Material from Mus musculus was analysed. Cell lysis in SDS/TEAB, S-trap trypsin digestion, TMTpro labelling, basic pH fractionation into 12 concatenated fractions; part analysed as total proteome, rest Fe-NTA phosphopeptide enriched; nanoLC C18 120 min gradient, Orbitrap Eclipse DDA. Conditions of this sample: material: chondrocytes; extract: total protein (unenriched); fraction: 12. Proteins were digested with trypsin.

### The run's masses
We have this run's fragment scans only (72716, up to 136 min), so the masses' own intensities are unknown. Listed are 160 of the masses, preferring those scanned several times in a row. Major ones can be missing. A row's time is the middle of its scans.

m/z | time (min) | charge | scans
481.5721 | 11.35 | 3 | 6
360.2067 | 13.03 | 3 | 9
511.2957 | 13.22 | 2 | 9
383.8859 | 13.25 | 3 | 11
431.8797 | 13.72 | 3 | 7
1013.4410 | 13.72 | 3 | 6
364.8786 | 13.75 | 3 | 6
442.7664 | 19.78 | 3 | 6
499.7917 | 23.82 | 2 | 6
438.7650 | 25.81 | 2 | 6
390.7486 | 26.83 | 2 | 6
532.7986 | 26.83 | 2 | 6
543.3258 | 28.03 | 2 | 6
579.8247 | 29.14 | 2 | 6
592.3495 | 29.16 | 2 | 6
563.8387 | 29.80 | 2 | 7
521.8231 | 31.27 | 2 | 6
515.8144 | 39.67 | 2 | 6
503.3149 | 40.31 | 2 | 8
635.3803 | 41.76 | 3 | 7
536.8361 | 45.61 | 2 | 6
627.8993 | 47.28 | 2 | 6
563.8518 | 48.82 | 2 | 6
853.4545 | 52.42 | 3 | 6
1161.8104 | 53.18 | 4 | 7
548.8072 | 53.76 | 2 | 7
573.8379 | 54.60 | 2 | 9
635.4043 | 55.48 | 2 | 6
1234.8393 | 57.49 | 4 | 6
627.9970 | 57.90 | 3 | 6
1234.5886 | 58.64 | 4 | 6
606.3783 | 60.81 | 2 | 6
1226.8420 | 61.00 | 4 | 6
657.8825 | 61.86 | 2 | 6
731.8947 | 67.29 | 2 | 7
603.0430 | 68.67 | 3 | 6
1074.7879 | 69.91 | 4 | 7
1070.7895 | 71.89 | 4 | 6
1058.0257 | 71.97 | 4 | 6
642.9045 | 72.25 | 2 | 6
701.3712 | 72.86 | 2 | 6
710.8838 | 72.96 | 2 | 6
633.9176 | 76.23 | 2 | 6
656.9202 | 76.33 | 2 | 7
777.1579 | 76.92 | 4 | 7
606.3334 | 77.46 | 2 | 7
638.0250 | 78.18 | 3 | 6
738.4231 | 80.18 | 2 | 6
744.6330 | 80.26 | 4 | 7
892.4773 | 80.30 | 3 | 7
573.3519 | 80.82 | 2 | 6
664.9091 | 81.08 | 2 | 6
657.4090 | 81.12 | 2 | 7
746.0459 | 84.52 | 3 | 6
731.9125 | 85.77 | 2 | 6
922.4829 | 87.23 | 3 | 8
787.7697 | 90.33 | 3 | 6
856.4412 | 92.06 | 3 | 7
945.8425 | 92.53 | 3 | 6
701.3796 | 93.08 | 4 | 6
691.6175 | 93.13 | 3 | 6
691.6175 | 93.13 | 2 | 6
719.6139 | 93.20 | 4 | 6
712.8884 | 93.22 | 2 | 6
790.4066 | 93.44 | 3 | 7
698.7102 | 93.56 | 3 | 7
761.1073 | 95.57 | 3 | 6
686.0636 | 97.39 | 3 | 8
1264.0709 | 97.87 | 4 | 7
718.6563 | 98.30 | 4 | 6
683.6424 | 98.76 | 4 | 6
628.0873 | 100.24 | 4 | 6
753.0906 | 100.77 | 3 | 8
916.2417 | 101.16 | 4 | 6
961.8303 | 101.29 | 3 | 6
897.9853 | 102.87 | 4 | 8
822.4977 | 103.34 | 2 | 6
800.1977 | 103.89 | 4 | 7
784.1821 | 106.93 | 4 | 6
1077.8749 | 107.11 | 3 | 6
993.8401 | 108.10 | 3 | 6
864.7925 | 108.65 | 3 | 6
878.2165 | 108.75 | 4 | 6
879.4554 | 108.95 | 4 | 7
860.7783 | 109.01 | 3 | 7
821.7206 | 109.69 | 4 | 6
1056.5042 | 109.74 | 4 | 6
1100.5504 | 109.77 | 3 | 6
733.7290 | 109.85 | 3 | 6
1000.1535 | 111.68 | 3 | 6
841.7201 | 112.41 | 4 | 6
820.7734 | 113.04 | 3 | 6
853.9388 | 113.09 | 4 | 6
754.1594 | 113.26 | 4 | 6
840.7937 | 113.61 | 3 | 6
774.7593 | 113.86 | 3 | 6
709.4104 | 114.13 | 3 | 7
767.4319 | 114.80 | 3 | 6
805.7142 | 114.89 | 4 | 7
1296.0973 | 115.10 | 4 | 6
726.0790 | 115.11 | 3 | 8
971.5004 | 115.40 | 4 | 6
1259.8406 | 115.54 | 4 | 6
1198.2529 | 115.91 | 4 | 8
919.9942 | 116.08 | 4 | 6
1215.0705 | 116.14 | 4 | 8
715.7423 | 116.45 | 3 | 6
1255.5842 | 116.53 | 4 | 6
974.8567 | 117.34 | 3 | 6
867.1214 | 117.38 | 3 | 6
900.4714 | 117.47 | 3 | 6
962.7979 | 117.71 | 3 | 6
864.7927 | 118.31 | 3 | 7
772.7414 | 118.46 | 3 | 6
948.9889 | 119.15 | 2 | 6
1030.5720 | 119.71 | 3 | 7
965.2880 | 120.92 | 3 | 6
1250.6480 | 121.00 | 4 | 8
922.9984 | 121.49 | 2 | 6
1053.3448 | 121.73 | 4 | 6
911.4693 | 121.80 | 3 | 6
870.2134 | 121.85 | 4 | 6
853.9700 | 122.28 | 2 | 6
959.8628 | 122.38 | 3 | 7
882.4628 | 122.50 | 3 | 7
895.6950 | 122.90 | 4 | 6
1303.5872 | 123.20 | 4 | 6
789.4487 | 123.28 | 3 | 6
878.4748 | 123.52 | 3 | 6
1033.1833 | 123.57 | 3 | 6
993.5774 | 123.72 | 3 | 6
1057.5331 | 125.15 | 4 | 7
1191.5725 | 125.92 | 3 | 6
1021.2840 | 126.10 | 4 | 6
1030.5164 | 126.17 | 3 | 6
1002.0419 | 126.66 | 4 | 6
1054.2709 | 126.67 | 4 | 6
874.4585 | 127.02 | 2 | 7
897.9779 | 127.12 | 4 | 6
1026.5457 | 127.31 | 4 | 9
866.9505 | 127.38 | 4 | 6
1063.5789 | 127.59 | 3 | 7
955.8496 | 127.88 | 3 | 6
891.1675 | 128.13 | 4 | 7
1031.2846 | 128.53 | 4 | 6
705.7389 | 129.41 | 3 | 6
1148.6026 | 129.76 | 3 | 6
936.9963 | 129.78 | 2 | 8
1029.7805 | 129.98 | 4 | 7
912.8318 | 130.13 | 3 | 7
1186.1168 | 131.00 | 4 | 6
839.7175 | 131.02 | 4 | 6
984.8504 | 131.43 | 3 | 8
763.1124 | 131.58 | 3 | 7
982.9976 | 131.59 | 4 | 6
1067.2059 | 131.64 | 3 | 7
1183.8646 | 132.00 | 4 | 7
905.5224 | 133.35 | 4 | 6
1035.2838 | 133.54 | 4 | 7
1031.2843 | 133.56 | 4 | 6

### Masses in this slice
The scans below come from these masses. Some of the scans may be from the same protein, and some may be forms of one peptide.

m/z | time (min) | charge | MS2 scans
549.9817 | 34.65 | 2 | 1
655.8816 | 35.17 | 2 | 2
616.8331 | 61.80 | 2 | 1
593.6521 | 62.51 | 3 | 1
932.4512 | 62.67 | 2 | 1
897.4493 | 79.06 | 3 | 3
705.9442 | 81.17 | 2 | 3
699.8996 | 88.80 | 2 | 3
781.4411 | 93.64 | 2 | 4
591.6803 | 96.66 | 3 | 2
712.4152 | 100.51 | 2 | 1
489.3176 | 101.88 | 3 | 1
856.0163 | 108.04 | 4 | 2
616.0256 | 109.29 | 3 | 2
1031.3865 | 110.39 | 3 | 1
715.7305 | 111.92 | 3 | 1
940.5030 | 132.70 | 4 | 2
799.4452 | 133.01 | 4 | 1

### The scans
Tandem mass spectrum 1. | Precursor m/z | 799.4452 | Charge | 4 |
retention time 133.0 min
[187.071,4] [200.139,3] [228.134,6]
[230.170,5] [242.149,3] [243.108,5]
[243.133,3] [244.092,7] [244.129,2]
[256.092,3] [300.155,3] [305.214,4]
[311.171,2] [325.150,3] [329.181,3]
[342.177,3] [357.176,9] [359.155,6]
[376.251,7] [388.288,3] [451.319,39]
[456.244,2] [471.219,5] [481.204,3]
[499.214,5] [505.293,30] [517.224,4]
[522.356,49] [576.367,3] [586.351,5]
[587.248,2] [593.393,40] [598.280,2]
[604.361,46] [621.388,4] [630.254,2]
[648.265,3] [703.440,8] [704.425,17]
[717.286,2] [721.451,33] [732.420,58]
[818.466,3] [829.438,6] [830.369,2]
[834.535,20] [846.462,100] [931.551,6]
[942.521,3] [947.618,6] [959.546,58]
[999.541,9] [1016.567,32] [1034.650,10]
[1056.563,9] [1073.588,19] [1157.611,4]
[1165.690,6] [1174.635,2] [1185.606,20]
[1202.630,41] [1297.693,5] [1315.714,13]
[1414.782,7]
Candidate sequences: {"[TMTpro]-AEVQNLGGELVVSGVDSAMSLIQAAK[TMTpro]": "high, 99%"}
Protein: Catenin alpha-1 (Ctnna1, P26231)
Interpreted peaks: 187.071 int. GE, 200.139 int. VQ-28, 228.134 int. VQ, 242.149 int. IQ, 243.108 int. QN, 243.133 int. EL, 244.092 int. GGE, 244.129 int. VSG, 300.155 int. GEL, 305.214 cleaved tag, 342.177 int. VQN, 357.176 int. EVQ, 359.155 int. SGVD, 376.251 b1, 451.319 y1, 471.219 int. EVQN, 505.293 b2, 522.356 y2, 576.367 a3, 586.351 b3-18, 593.393 y3, 604.361 b3, 703.440 y4-18, 704.425 y4-17, 721.451 y4, 732.420 b4, 818.466 a5, 829.438 b5-17, 834.535 y5, 846.462 b5, 931.551 a6, 942.521 b6-17, 947.618 y6, 959.546 b6, 999.541 b7-17, 1016.567 b7, 1034.650 y7, 1056.563 b8-17, 1073.588 b8, 1165.690 y8, 1174.635 a9, 1185.606 b9-17, 1202.630 b9, 1297.693 b10-18, 1315.714 b10, 1414.782 b11

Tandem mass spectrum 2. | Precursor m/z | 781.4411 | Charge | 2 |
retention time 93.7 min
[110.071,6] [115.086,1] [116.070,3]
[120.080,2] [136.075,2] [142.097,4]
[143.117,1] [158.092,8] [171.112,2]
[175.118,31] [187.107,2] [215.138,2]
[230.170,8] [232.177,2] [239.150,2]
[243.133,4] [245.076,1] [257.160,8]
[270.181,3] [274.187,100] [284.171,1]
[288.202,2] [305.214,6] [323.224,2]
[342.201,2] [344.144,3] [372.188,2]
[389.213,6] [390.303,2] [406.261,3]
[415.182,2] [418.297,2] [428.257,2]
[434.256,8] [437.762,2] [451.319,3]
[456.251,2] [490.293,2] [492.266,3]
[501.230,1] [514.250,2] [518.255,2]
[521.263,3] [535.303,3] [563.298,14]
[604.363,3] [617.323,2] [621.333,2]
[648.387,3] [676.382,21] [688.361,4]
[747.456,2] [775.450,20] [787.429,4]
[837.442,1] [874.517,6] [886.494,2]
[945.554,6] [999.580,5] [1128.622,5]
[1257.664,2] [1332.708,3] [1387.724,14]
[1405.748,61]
Candidate sequences: {"[TMTpro]-EELVVAVEDVR": "high, 99%"}
Protein: Catenin alpha-1 (Ctnna1, P26231)
Interpreted peaks: 143.117 int. VA-28, 158.092 y1-17, 171.112 int. VA, 175.118 y1, 215.138 int. EL-28, 243.133 int. EL, 245.076 int. ED, 257.160 y2-17, 270.181 int. VVA, 274.187 y2, 305.214 cleaved tag, 342.201 int. ELV, 344.144 int. VED, 372.188 y3-17, 389.213 y3, 406.261 a1, 415.182 int. AVED, 434.256 b1, 501.230 y4-17, 518.255 y4, 535.303 a2, 563.298 b2, 617.323 y5, 648.387 a3, 676.382 b3, 688.361 y6, 747.456 a4, 775.450 b4, 787.429 y7, 874.517 b5, 886.494 y8, 945.554 b6, 999.580 y9, 1128.622 y10

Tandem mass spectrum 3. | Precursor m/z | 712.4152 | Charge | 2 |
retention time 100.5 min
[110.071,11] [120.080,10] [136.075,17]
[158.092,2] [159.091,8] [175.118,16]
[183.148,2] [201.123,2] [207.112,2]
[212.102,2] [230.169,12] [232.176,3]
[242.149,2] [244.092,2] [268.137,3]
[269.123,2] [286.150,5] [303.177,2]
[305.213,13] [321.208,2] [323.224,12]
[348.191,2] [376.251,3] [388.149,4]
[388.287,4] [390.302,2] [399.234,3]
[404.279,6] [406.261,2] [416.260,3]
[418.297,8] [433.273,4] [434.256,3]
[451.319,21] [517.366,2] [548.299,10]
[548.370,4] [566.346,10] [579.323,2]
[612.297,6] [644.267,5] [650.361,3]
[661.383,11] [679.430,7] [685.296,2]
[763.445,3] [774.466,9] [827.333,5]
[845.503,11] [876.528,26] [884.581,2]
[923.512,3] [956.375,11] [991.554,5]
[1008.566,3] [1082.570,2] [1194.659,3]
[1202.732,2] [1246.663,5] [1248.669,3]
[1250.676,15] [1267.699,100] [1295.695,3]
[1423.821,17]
Candidate sequences: {"[TMTpro]-QDLLAYLQR": "high, 99%"}
Protein: Catenin alpha-1 (Ctnna1, P26231) (or a close relative)
Interpreted peaks: 136.075 imm Y, 158.092 y1-17, 175.118 y1, 286.150 y2-17, 303.177 y2, 305.213 cleaved tag, 348.191 int. LAY, 399.234 y3-17, 416.260 y3, 433.273 b1, 548.299 b2, 579.323 y4, 650.361 y5, 661.383 b3, 763.445 y6, 774.466 b4, 845.503 b5, 876.528 y7, 991.554 y8, 1008.566 b6, 1423.821 parent

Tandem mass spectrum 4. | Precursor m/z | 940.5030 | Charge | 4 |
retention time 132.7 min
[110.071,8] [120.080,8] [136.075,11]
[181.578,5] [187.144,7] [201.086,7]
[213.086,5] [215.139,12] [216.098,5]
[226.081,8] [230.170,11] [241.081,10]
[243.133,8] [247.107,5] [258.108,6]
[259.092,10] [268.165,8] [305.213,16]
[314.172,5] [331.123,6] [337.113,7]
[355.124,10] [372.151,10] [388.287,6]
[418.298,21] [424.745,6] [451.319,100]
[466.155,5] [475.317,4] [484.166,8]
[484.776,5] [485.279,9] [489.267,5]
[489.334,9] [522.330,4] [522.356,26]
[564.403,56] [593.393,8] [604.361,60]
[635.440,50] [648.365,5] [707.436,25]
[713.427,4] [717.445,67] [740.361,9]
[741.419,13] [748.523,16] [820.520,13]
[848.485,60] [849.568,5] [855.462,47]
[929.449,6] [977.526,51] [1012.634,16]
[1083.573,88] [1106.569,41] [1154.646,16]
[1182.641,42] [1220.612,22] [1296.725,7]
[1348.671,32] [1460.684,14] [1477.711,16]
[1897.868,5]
Candidate sequences: {"[TMTpro]-LADLMEENQEELATIEALDSGAVYTLALK[TMTpro]": "high, 99%"}
Protein: Mitochondrial 10-formyltetrahydrofolate dehydrogenase (Aldh1l2, Q8K009)
Interpreted peaks: 136.075 imm Y, 187.144 int. TI-28, 201.086 int. EA, 215.139 int. TI, 216.098 int. SGA, 241.081 int. EE-18, 243.133 int. EL, 258.108 int. QE, 259.092 int. EE, 305.213 cleaved tag, 314.172 int. ELA, 331.123 int. DSGA, 372.151 int. ENQ, 418.298 b1, 451.319 y1, 489.334 b2, 564.403 y2, 604.361 b3, 635.440 y3, 717.445 b4, 748.523 y4, 848.485 b5, 849.568 y5, 977.526 b6, 1012.634 y6, 1106.569 b7, 1220.612 b8, 1348.671 b9, 1460.684 b10-17, 1477.711 b10
Further peaks fit a co-eluting peptide: [TMTpro]-LGEHNIDVLEGNEQFINAAK[TMTpro] (3+, m/z 940.51): 475.317 b2, 522.356 y2, 593.393 y3, 707.436 y4, 741.419 b4, 820.520 y5, 855.462 b5, 1083.573 b7, 1182.641 b8

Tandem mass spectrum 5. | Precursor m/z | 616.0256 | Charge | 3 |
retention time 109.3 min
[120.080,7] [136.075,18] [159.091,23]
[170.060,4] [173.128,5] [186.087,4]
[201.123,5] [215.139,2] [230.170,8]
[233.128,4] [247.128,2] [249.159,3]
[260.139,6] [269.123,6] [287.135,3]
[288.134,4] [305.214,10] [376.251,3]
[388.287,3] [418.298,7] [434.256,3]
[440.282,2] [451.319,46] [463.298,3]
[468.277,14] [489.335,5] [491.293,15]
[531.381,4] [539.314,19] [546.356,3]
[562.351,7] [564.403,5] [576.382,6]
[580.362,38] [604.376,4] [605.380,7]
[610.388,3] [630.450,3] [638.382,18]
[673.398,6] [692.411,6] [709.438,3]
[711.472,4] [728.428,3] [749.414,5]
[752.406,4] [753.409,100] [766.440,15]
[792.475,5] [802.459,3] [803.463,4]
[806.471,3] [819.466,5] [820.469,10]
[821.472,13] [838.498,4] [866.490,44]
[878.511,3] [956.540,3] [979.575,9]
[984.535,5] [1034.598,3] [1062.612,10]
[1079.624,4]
Candidate sequences: {"[TMTpro]-YAVDILTWEK[TMTpro]": "high, 99%"}
Protein: E3 ubiquitin-protein ligase UBR2 (Ubr2, Q6WKZ8)
Interpreted peaks: 136.075 imm Y, 159.091 imm W, 215.139 int. LT, 260.139 int. TW-28, 288.134 int. TW, 305.214 cleaved tag, 440.282 a1, 451.319 y1, 468.277 b1, 539.314 b2, 562.351 y2-18, 580.362 y2, 610.388 a3, 638.382 b3, 749.414 y3-17, 753.409 b4, 766.440 y3, 838.498 a5, 866.490 b5, 979.575 b6, 1062.612 b7-18

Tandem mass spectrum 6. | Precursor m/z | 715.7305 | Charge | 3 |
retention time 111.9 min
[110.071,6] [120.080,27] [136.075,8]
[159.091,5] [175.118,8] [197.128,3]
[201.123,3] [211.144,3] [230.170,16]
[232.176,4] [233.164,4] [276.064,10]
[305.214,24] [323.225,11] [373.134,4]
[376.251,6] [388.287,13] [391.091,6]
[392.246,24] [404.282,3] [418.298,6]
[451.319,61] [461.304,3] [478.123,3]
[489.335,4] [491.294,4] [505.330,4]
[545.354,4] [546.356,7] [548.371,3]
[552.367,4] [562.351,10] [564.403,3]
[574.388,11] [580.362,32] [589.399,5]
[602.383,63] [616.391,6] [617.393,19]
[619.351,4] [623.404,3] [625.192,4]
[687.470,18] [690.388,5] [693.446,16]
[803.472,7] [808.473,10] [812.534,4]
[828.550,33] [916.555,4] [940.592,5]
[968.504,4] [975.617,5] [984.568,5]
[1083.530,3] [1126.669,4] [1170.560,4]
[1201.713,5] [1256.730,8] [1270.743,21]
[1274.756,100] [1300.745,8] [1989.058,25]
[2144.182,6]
Candidate sequences: {"[TMTpro]-SPLIIFSDC[Carbamidomethyl]DLEK[TMTpro]": "high, 99%"}
Protein: Mitochondrial 10-formyltetrahydrofolate dehydrogenase (Aldh1l2, Q8K009)
Interpreted peaks: 120.080 imm F, 211.144 int. PL, 276.064 int. DC[Carbamidomethyl], 305.214 cleaved tag, 391.091 int. DC[Carbamidomethyl]D, 392.246 b1, 451.319 y1, 461.304 a2, 478.123 int. SDC[Carbamidomethyl]D, 562.351 y2-18, 574.388 a3, 580.362 y2, 602.383 b3, 693.446 y3, 808.473 y4, 828.550 b5, 968.504 y5, 975.617 b6, 1083.530 y6, 1170.560 y7

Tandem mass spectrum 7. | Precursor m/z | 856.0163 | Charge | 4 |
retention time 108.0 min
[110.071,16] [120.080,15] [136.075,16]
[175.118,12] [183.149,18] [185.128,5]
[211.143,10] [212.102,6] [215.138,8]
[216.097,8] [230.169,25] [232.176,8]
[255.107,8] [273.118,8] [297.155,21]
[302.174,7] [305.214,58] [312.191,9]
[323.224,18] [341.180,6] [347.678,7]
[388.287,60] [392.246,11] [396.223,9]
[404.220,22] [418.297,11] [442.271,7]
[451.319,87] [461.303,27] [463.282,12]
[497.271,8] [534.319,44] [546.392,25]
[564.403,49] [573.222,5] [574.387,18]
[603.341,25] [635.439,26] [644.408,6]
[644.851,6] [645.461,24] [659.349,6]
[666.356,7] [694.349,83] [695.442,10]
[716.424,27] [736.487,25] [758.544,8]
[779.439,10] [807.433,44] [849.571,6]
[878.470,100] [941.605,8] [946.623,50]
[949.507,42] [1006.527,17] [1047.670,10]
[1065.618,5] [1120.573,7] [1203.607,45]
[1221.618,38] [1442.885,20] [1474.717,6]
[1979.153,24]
Candidate sequences: {"[TMTpro]-SAAC[Carbamidomethyl]LAAGNTLVLK[TMTpro]PAQVTPLTALK[TMTpro]": "high, 99%"}
Protein: Mitochondrial 10-formyltetrahydrofolate dehydrogenase (Aldh1l2, Q8K009)
Interpreted peaks: 183.149 int. PL-28, 185.128 int. LA, 211.143 int. PL, 215.138 int. TL, 216.097 int. NT, 255.107 int. GNT-18, 273.118 int. GNT, 297.155 int. PAQ, 305.214 cleaved tag, 312.191 int. TPL, 392.246 b1, 396.223 int. PAQV, 451.319 y1, 463.282 b2, 497.271 int. PAQVT, 534.319 b3, 546.392 y2-18, 564.403 y2, 635.439 y3, 645.461 int. VLK[TMTpro], 666.356 a4, 694.349 b4, 736.487 y4, 758.544 int. LVLK[TMTpro], 779.439 a5, 807.433 b5, 849.571 y5, 878.470 b6, 946.623 y6, 949.507 b7, 1006.527 b8, 1047.670 y7, 1065.618 b16-17^2, 1120.573 b9, 1203.607 b10-18, 1221.618 b10, 1442.885 y11, 1979.153 b14

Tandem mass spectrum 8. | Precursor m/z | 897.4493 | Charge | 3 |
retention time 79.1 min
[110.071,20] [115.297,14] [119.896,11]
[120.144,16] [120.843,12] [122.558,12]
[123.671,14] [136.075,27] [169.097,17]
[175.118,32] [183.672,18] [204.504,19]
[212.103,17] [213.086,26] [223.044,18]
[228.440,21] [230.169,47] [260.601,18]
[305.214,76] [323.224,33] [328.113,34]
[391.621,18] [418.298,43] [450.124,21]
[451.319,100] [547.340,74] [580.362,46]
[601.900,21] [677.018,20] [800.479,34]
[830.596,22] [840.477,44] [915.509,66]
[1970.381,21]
Candidate sequences: {"[TMTpro]-IEPGVDPDDTYNETPYEK[TMTpro]": "fairly high, 90%"}
Protein: Aminopeptidase B (Rnpep, Q8VCT3)
Interpreted peaks: 136.075 imm Y, 213.086 int. DP, 305.214 cleaved tag, 328.113 int. DPD, 418.298 b1, 451.319 y1, 547.340 b2, 580.362 y2, 800.479 b5, 840.477 y4, 915.509 b6

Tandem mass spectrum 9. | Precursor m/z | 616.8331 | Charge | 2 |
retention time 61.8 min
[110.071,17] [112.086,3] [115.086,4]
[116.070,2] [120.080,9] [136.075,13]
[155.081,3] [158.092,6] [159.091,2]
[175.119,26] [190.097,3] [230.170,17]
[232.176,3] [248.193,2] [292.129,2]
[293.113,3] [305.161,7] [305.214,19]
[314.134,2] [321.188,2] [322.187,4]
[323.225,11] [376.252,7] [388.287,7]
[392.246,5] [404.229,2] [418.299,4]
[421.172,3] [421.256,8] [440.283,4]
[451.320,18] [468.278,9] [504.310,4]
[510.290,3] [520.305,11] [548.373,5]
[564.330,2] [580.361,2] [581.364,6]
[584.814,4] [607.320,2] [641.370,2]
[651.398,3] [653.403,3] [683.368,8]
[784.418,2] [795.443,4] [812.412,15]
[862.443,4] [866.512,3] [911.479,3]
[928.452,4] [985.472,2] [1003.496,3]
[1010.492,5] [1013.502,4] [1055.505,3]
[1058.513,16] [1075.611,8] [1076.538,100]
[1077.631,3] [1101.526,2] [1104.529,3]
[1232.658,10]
Candidate sequences: {"[TMTpro]-SQYEVFR": "high, 99%"}
Protein: AP1AR (Ap1ar, E9PYF7)
Interpreted peaks: 112.086 imm R-17, 120.080 imm F, 136.075 imm Y, 158.092 y1-17, 175.119 y1, 305.161 y2-17, 305.214 cleaved tag, 322.187 y2, 392.246 b1, 404.229 y3-17, 421.172 int. QYE, 421.256 y3, 520.305 b2, 683.368 b3, 784.418 a4, 812.412 b4, 911.479 b5, 1232.658 parent

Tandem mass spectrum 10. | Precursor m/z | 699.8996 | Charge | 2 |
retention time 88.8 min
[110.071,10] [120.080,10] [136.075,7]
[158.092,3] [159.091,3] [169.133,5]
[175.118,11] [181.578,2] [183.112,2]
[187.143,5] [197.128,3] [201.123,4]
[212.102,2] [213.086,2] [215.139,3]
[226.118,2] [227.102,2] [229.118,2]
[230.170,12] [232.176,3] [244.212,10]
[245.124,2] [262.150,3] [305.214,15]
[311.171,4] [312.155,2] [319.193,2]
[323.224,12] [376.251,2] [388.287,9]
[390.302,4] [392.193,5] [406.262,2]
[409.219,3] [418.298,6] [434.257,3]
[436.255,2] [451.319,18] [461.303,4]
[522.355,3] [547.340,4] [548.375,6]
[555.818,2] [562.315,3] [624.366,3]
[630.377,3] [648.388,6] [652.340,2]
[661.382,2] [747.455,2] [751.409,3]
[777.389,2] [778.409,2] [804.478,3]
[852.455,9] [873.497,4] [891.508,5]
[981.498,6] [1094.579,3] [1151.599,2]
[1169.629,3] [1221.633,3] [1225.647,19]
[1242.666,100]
Candidate sequences: {"[TMTpro]-LETVGSVFSR": "high, 99%"}
Protein: Small ribosomal subunit protein mS23 (Mrps23, Q8VE22)
Interpreted peaks: 120.080 imm F, 158.092 y1-17, 175.118 y1, 245.124 y2-17, 262.150 y2, 305.214 cleaved tag, 390.302 a1, 392.193 y3-17, 409.219 y3, 418.298 b1, 547.340 b2, 630.377 b3-18, 648.388 b3, 652.340 y6, 747.455 b4, 751.409 y7, 804.478 b5, 852.455 y8, 873.497 b6-18, 891.508 b6, 981.498 y9

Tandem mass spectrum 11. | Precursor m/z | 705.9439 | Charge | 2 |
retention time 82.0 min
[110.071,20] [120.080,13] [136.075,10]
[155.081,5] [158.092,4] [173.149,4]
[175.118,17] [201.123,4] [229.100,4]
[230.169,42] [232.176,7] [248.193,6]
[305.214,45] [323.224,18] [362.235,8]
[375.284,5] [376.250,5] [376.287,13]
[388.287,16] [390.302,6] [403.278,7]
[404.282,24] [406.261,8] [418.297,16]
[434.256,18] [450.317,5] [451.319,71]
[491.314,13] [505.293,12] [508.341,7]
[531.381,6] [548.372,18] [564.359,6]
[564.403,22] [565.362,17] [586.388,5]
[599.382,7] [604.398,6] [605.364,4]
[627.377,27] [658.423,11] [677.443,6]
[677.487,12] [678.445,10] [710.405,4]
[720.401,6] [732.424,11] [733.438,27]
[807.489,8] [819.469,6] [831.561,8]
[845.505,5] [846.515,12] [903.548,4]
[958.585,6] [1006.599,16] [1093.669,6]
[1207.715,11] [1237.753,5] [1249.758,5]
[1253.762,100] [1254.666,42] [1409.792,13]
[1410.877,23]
Candidate sequences: {"[TMTpro]-VSLELGGK[TMTpro]": "high, 99%"}
Protein: Mitochondrial 10-formyltetrahydrofolate dehydrogenase (Aldh1l2, Q8K009) (or a close relative)
Interpreted peaks: 305.214 cleaved tag, 376.287 a1, 404.282 b1, 451.319 y1, 491.314 b2, 508.341 y2, 565.362 y3, 586.388 b3-18, 604.398 b3, 678.445 y4, 733.438 b4, 807.489 y5, 903.548 b6, 1410.877 parent

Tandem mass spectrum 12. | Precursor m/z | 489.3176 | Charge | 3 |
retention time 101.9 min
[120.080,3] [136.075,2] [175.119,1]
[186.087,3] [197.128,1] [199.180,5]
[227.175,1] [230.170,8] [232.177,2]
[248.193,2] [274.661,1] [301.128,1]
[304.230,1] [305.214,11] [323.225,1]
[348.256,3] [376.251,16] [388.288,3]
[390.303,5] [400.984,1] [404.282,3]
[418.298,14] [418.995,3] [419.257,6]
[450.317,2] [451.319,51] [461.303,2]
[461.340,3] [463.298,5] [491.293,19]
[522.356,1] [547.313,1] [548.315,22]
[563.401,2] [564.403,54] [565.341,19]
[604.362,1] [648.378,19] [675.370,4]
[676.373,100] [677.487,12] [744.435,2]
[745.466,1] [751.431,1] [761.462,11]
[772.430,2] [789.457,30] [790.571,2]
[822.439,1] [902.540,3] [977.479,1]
Candidate sequences: {"[TMTpro]-WGQIILK[TMTpro]": "high, 99%"}
Protein: Aminopeptidase B (Rnpep, Q8VCT3)
Interpreted peaks: 186.087 int. GQ, 199.180 int. II-28, 227.175 int. II, 305.214 cleaved tag, 451.319 y1, 463.298 a1, 491.293 b1, 548.315 b2, 564.403 y2, 648.378 a3, 676.373 b3, 677.487 y3, 761.462 a4, 772.430 b4-17, 789.457 b4, 790.571 y4, 902.540 b5

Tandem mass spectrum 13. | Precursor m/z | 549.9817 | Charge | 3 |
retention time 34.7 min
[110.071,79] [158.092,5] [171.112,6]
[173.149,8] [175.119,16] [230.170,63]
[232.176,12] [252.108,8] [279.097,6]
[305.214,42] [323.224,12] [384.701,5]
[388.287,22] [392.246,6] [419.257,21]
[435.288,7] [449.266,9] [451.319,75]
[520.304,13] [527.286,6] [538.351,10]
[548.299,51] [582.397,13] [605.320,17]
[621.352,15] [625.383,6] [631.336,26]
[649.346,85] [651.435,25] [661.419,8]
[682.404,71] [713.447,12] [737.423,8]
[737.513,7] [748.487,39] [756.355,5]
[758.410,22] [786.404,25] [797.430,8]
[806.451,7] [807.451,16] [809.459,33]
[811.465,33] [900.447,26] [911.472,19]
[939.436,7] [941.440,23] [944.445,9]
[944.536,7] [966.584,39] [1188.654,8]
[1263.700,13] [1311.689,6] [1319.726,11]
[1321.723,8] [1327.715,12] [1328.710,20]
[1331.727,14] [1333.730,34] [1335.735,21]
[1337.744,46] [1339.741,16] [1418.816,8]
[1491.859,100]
Candidate sequences: {"[TMTpro]-NETHNPTVK[TMTpro]": "high, 99%"}
Protein: Hepatocyte growth factor receptor (Met, P16056)
Interpreted peaks: 110.071 imm H, 305.214 cleaved tag, 384.701 b4-18^2, 419.257 b1, 451.319 y1, 520.304 a2, 548.299 b2, 621.352 a3, 631.336 b3-18, 649.346 b3, 651.435 y3, 748.487 y4, 758.410 a4, 786.404 b4, 900.447 b5

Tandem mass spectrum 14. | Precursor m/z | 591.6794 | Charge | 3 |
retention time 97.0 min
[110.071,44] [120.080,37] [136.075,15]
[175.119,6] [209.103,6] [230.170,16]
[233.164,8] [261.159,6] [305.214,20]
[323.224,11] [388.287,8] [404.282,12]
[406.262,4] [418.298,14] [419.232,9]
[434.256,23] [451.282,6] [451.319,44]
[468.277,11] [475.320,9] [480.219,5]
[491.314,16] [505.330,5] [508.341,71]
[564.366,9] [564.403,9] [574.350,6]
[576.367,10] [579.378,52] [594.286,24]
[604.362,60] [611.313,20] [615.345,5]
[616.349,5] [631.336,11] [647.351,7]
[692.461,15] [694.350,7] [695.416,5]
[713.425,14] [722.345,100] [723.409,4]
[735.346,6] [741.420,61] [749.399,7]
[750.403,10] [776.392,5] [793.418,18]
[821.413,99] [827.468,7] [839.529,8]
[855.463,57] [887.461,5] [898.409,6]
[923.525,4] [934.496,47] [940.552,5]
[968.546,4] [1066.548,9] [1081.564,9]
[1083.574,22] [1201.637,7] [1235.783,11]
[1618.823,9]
Candidate sequences: {"[TMTpro]-EC[Carbamidomethyl]QVLFLAGK[TMTpro]": "high, 99%"}
Protein: E3 ubiquitin-protein ligase UBR2 (Ubr2, Q6WKZ8)
Interpreted peaks: 120.080 imm F, 233.164 int. LF-28, 261.159 int. LF, 305.214 cleaved tag, 406.262 a1, 434.256 b1, 451.319 y1, 491.314 y2-17, 508.341 y2, 579.378 y3, 594.286 b2, 692.461 y4, 694.350 a3, 722.345 b3, 793.418 a4, 821.413 b4, 839.529 y5, 934.496 b5, 1081.564 b6

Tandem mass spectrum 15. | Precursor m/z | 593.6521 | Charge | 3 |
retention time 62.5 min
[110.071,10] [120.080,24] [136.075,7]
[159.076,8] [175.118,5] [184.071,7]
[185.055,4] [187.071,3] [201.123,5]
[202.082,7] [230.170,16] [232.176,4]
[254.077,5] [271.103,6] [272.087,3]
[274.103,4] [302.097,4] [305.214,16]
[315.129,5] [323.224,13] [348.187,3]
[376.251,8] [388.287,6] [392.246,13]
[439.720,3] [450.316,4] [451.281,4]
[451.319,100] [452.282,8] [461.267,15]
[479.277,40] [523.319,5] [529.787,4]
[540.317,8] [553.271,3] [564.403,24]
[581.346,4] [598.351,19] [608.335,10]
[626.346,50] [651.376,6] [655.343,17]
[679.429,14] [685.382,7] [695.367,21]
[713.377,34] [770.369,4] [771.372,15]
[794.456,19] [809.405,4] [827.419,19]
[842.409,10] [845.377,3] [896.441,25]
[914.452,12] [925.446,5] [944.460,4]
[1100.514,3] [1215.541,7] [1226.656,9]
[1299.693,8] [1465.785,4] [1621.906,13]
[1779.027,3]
Candidate sequences: {"[TMTpro]-SSFSNSADDIK[TMTpro]": "high, 99%"}
Protein: Chromobox protein homolog 5 (Cbx5, Q61686)
Interpreted peaks: 120.080 imm F, 159.076 int. SA, 184.071 int. SN-18, 187.071 int. AD, 202.082 int. SN, 274.103 int. SAD, 302.097 int. ADD, 305.214 cleaved tag, 392.246 b1, 451.281 a2, 451.319 y1, 461.267 b2-18, 479.277 b2, 564.403 y2, 598.351 a3, 608.335 b3-18, 626.346 b3, 679.429 y3, 685.382 a4, 695.367 b4-18, 713.377 b4, 794.456 y4, 809.405 b5-18, 827.419 b5, 896.441 b6-18, 914.452 b6, 1100.514 b8, 1215.541 b9

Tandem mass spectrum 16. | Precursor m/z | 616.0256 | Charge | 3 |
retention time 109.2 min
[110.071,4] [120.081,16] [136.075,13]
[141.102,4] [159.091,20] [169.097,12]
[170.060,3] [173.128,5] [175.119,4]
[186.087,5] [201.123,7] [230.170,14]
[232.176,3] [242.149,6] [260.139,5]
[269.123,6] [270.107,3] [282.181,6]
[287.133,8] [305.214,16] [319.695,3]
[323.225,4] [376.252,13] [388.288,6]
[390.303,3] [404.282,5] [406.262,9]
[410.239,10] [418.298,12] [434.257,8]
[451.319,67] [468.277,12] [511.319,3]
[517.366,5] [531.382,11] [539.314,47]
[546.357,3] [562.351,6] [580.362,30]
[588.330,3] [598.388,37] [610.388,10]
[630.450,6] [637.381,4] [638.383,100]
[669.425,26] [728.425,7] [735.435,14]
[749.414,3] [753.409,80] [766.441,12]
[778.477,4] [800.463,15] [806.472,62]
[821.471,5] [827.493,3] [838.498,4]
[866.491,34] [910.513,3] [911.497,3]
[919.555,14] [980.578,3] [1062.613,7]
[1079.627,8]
Same precursor as scan 5 and at about the same time. Recurring here: scan 5's b1, b2, b3, b4, b5, y1, y2 and y3.
Candidate sequences: {"[TMTpro]-YAVDILTWEK[TMTpro]": "high, 99%"}
Protein: E3 ubiquitin-protein ligase UBR2 (Ubr2, Q6WKZ8)
Interpreted peaks: 136.075 imm Y, 159.091 imm W, 305.214 cleaved tag, 451.319 y1, 468.277 b1, 511.319 a2, 539.314 b2, 562.351 y2-18, 580.362 y2, 610.388 a3, 638.383 b3, 749.414 y3-17, 753.409 b4, 766.441 y3, 838.498 a5, 866.491 b5, 980.578 y5, 1062.613 b7-18

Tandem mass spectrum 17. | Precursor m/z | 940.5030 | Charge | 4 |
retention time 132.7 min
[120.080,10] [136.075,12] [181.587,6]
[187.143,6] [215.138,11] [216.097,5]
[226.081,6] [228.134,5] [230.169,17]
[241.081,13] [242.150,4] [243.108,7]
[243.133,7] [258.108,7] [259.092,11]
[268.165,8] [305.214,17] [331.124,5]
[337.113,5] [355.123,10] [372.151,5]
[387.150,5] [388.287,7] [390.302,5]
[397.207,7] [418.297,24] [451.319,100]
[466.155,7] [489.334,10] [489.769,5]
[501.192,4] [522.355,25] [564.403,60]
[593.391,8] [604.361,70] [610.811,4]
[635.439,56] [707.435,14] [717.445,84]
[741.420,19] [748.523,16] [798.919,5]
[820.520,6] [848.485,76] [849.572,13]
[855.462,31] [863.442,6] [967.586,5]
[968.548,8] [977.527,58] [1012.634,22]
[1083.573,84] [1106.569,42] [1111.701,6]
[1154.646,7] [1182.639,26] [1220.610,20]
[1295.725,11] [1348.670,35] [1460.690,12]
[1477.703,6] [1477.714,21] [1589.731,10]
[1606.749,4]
Same precursor as scan 4 and at about the same time. Recurring here: that scan's b9, b10, y1, y2, y3, y4, y5 and y6.
Candidate sequences: {"[TMTpro]-LADLMEENQEELATIEALDSGAVYTLALK[TMTpro]": "high, 99%"}
Protein: Mitochondrial 10-formyltetrahydrofolate dehydrogenase (Aldh1l2, Q8K009)
Interpreted peaks: 136.075 imm Y, 187.143 int. TI-28, 215.138 int. TI, 216.097 int. SGA, 228.134 int. GAV, 241.081 int. EE-18, 243.108 int. NQ, 243.133 int. EL, 258.108 int. QE, 259.092 int. EE, 305.214 cleaved tag, 331.124 int. DSGA, 372.151 int. ENQ, 387.150 int. QEE, 390.302 a1, 418.297 b1, 451.319 y1, 489.334 b2, 501.192 int. EENQ, 564.403 y2, 604.361 b3, 635.439 y3, 717.445 b4, 748.523 y4, 848.485 b5, 849.572 y5, 977.527 b6, 1012.634 y6, 1106.569 b7, 1111.701 y7, 1220.610 b8, 1348.670 b9, 1460.690 b10-17, 1477.714 b10, 1589.731 b11-17, 1606.749 b11
Further peaks fit a co-eluting peptide: [TMTpro]-LGEHNIDVLEGNEQFINAAK[TMTpro] (3+, m/z 940.51): 522.355 y2, 593.391 y3, 707.435 y4, 741.420 b4, 820.520 y5, 855.462 b5, 967.586 y6, 968.548 b6, 1083.573 b7, 1182.639 b8, 1295.725 b9

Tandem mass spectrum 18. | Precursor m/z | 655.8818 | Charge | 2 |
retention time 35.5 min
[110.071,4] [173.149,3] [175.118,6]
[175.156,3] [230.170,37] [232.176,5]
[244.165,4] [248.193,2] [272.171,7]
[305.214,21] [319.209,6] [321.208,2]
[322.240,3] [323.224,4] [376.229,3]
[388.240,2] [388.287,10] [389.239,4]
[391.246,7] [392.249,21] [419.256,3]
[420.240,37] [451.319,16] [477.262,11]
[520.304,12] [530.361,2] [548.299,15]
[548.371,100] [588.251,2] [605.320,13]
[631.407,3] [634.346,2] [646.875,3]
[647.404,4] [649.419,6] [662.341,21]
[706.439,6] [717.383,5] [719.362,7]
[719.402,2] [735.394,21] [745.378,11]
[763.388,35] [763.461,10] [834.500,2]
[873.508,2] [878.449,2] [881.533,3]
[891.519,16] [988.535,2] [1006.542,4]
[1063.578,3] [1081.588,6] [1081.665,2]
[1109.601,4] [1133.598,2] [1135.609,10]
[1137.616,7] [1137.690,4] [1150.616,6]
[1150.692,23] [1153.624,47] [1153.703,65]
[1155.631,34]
Candidate sequences: {"[TMTpro]-N[Deamidated]GAGGTPK[TMTpro]": "high, 99%"}
Protein: Sphingomyelin phosphodiesterase 3 (Smpd3, Q9JJY3)
Interpreted peaks: 305.214 cleaved tag, 392.249 a1, 420.240 b1, 451.319 y1, 477.262 b2, 520.304 a3, 530.361 y2-18, 548.299 b3, 548.371 y2, 605.320 b4, 631.407 y3-18, 634.346 a5, 646.875 parent-18^2, 649.419 y3, 662.341 b5, 706.439 y4, 735.394 a6, 745.378 b6-18, 763.388 b6, 763.461 y5, 834.500 y6, 873.508 y7-18, 891.519 y7

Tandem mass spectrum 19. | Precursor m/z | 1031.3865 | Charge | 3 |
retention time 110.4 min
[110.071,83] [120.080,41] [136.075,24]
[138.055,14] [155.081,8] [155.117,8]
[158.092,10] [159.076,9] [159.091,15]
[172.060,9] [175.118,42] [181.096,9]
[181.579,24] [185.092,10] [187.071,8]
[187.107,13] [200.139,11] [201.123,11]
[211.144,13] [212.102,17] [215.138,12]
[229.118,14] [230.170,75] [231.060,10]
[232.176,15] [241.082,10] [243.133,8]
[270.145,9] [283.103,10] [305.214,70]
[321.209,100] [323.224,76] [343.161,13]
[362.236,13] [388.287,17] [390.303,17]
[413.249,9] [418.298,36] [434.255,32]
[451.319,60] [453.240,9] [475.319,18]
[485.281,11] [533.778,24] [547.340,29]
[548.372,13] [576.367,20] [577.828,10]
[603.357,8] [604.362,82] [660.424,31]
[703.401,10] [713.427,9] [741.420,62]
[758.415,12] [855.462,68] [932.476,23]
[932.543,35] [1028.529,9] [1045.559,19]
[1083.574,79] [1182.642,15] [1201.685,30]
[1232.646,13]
Candidate sequences: not identified

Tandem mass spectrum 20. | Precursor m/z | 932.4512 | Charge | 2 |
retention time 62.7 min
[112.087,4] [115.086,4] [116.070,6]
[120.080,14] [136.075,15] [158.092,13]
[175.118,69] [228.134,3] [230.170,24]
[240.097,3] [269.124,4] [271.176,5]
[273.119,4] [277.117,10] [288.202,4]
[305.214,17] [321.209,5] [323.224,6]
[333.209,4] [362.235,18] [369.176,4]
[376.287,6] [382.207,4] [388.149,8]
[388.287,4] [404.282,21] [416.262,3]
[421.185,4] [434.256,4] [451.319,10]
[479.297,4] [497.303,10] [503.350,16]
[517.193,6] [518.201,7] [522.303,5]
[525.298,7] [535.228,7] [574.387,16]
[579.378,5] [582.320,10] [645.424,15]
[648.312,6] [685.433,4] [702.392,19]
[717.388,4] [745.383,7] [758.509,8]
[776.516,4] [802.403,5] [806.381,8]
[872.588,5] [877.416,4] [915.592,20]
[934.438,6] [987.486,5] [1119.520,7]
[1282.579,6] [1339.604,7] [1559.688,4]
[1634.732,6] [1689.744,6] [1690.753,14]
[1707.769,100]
Candidate sequences: {"[TMTpro]-GYGYGQGAGTLNMDR": "high, 99%"}
Protein: Cysteine and glycine-rich protein 2 (Csrp2, P97314)
Interpreted peaks: 112.087 imm R-17, 136.075 imm Y, 158.092 y1-17, 175.118 y1, 273.119 y2-17, 305.214 cleaved tag, 362.235 b1, 421.185 y3, 497.303 a2, 518.201 y4-17, 525.298 b2, 535.228 y4, 582.320 b3, 648.312 y5, 717.388 a4, 745.383 b4, 802.403 b5, 806.381 y7, 877.416 y8, 934.438 y9, 987.486 b7, 1119.520 y11, 1282.579 y12, 1339.604 y13

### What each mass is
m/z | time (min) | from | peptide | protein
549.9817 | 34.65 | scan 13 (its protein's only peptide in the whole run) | [TMTpro]-NETHNPTVK[TMTpro] | Met (rests on one peptide)
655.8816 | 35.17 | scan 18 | [TMTpro]-N[Deamidated]GAGGTPK[TMTpro] | Smpd3
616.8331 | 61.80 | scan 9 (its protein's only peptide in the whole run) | [TMTpro]-SQYEVFR | Ap1ar (rests on one peptide)
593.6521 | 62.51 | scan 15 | [TMTpro]-SSFSNSADDIK[TMTpro] | Cbx5
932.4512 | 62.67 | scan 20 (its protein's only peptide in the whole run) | [TMTpro]-GYGYGQGAGTLNMDR | Csrp2 (rests on one peptide)
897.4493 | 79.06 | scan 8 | [TMTpro]-IEPGVDPDDTYNETPYEK[TMTpro] | Rnpep
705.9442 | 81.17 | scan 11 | [TMTpro]-VSLELGGK[TMTpro] | Aldh1l2 (or a close relative)
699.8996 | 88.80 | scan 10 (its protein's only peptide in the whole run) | [TMTpro]-LETVGSVFSR | Mrps23 (rests on one peptide)
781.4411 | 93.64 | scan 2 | [TMTpro]-EELVVAVEDVR | Ctnna1
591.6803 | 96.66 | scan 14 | [TMTpro]-EC[Carbamidomethyl]QVLFLAGK[TMTpro] | Ubr2
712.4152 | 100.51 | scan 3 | [TMTpro]-QDLLAYLQR | Ctnna1 (or a close relative)
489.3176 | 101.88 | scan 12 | [TMTpro]-WGQIILK[TMTpro] | Rnpep
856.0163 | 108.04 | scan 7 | [TMTpro]-SAAC[Carbamidomethyl]LAAGNTLVLK[TMTpro]PAQVTPLTALK[TMTpro] | Aldh1l2
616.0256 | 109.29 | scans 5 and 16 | [TMTpro]-YAVDILTWEK[TMTpro] | Ubr2
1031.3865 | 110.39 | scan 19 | unlabelled | -
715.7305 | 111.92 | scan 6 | [TMTpro]-SPLIIFSDC[Carbamidomethyl]DLEK[TMTpro] | Aldh1l2
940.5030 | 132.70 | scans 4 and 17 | [TMTpro]-LADLMEENQEELATIEALDSGAVYTLALK[TMTpro] | Aldh1l2
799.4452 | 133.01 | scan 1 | [TMTpro]-AEVQNLGGELVVSGVDSAMSLIQAAK[TMTpro] | Ctnna1

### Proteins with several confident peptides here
- Scans 1, 2 and 3: 3 peptides of Catenin alpha-1 (Ctnna1, P26231). These scans cover residues 88-98, 774-782 and 798-823 of its 906 residues. 1 of the peptides could also come from a close relative.
- Scans 4, 6, 7, 11 and 17: 4 peptides of Mitochondrial 10-formyltetrahydrofolate dehydrogenase (Aldh1l2, Q8K009). These scans cover residues 513-541, 605-629 and 691-711 of its 923 residues. 1 of the peptides could also come from a close relative.
- Scans 5, 14 and 16: 2 peptides of E3 ubiquitin-protein ligase UBR2 (Ubr2, Q6WKZ8). These scans cover residues 201-210 and 1678-1687 of its 1755 residues.
- Scans 8 and 12: 2 peptides of Aminopeptidase B (Rnpep, Q8VCT3). These scans cover residues 399-416 and 575-581 of its 650 residues.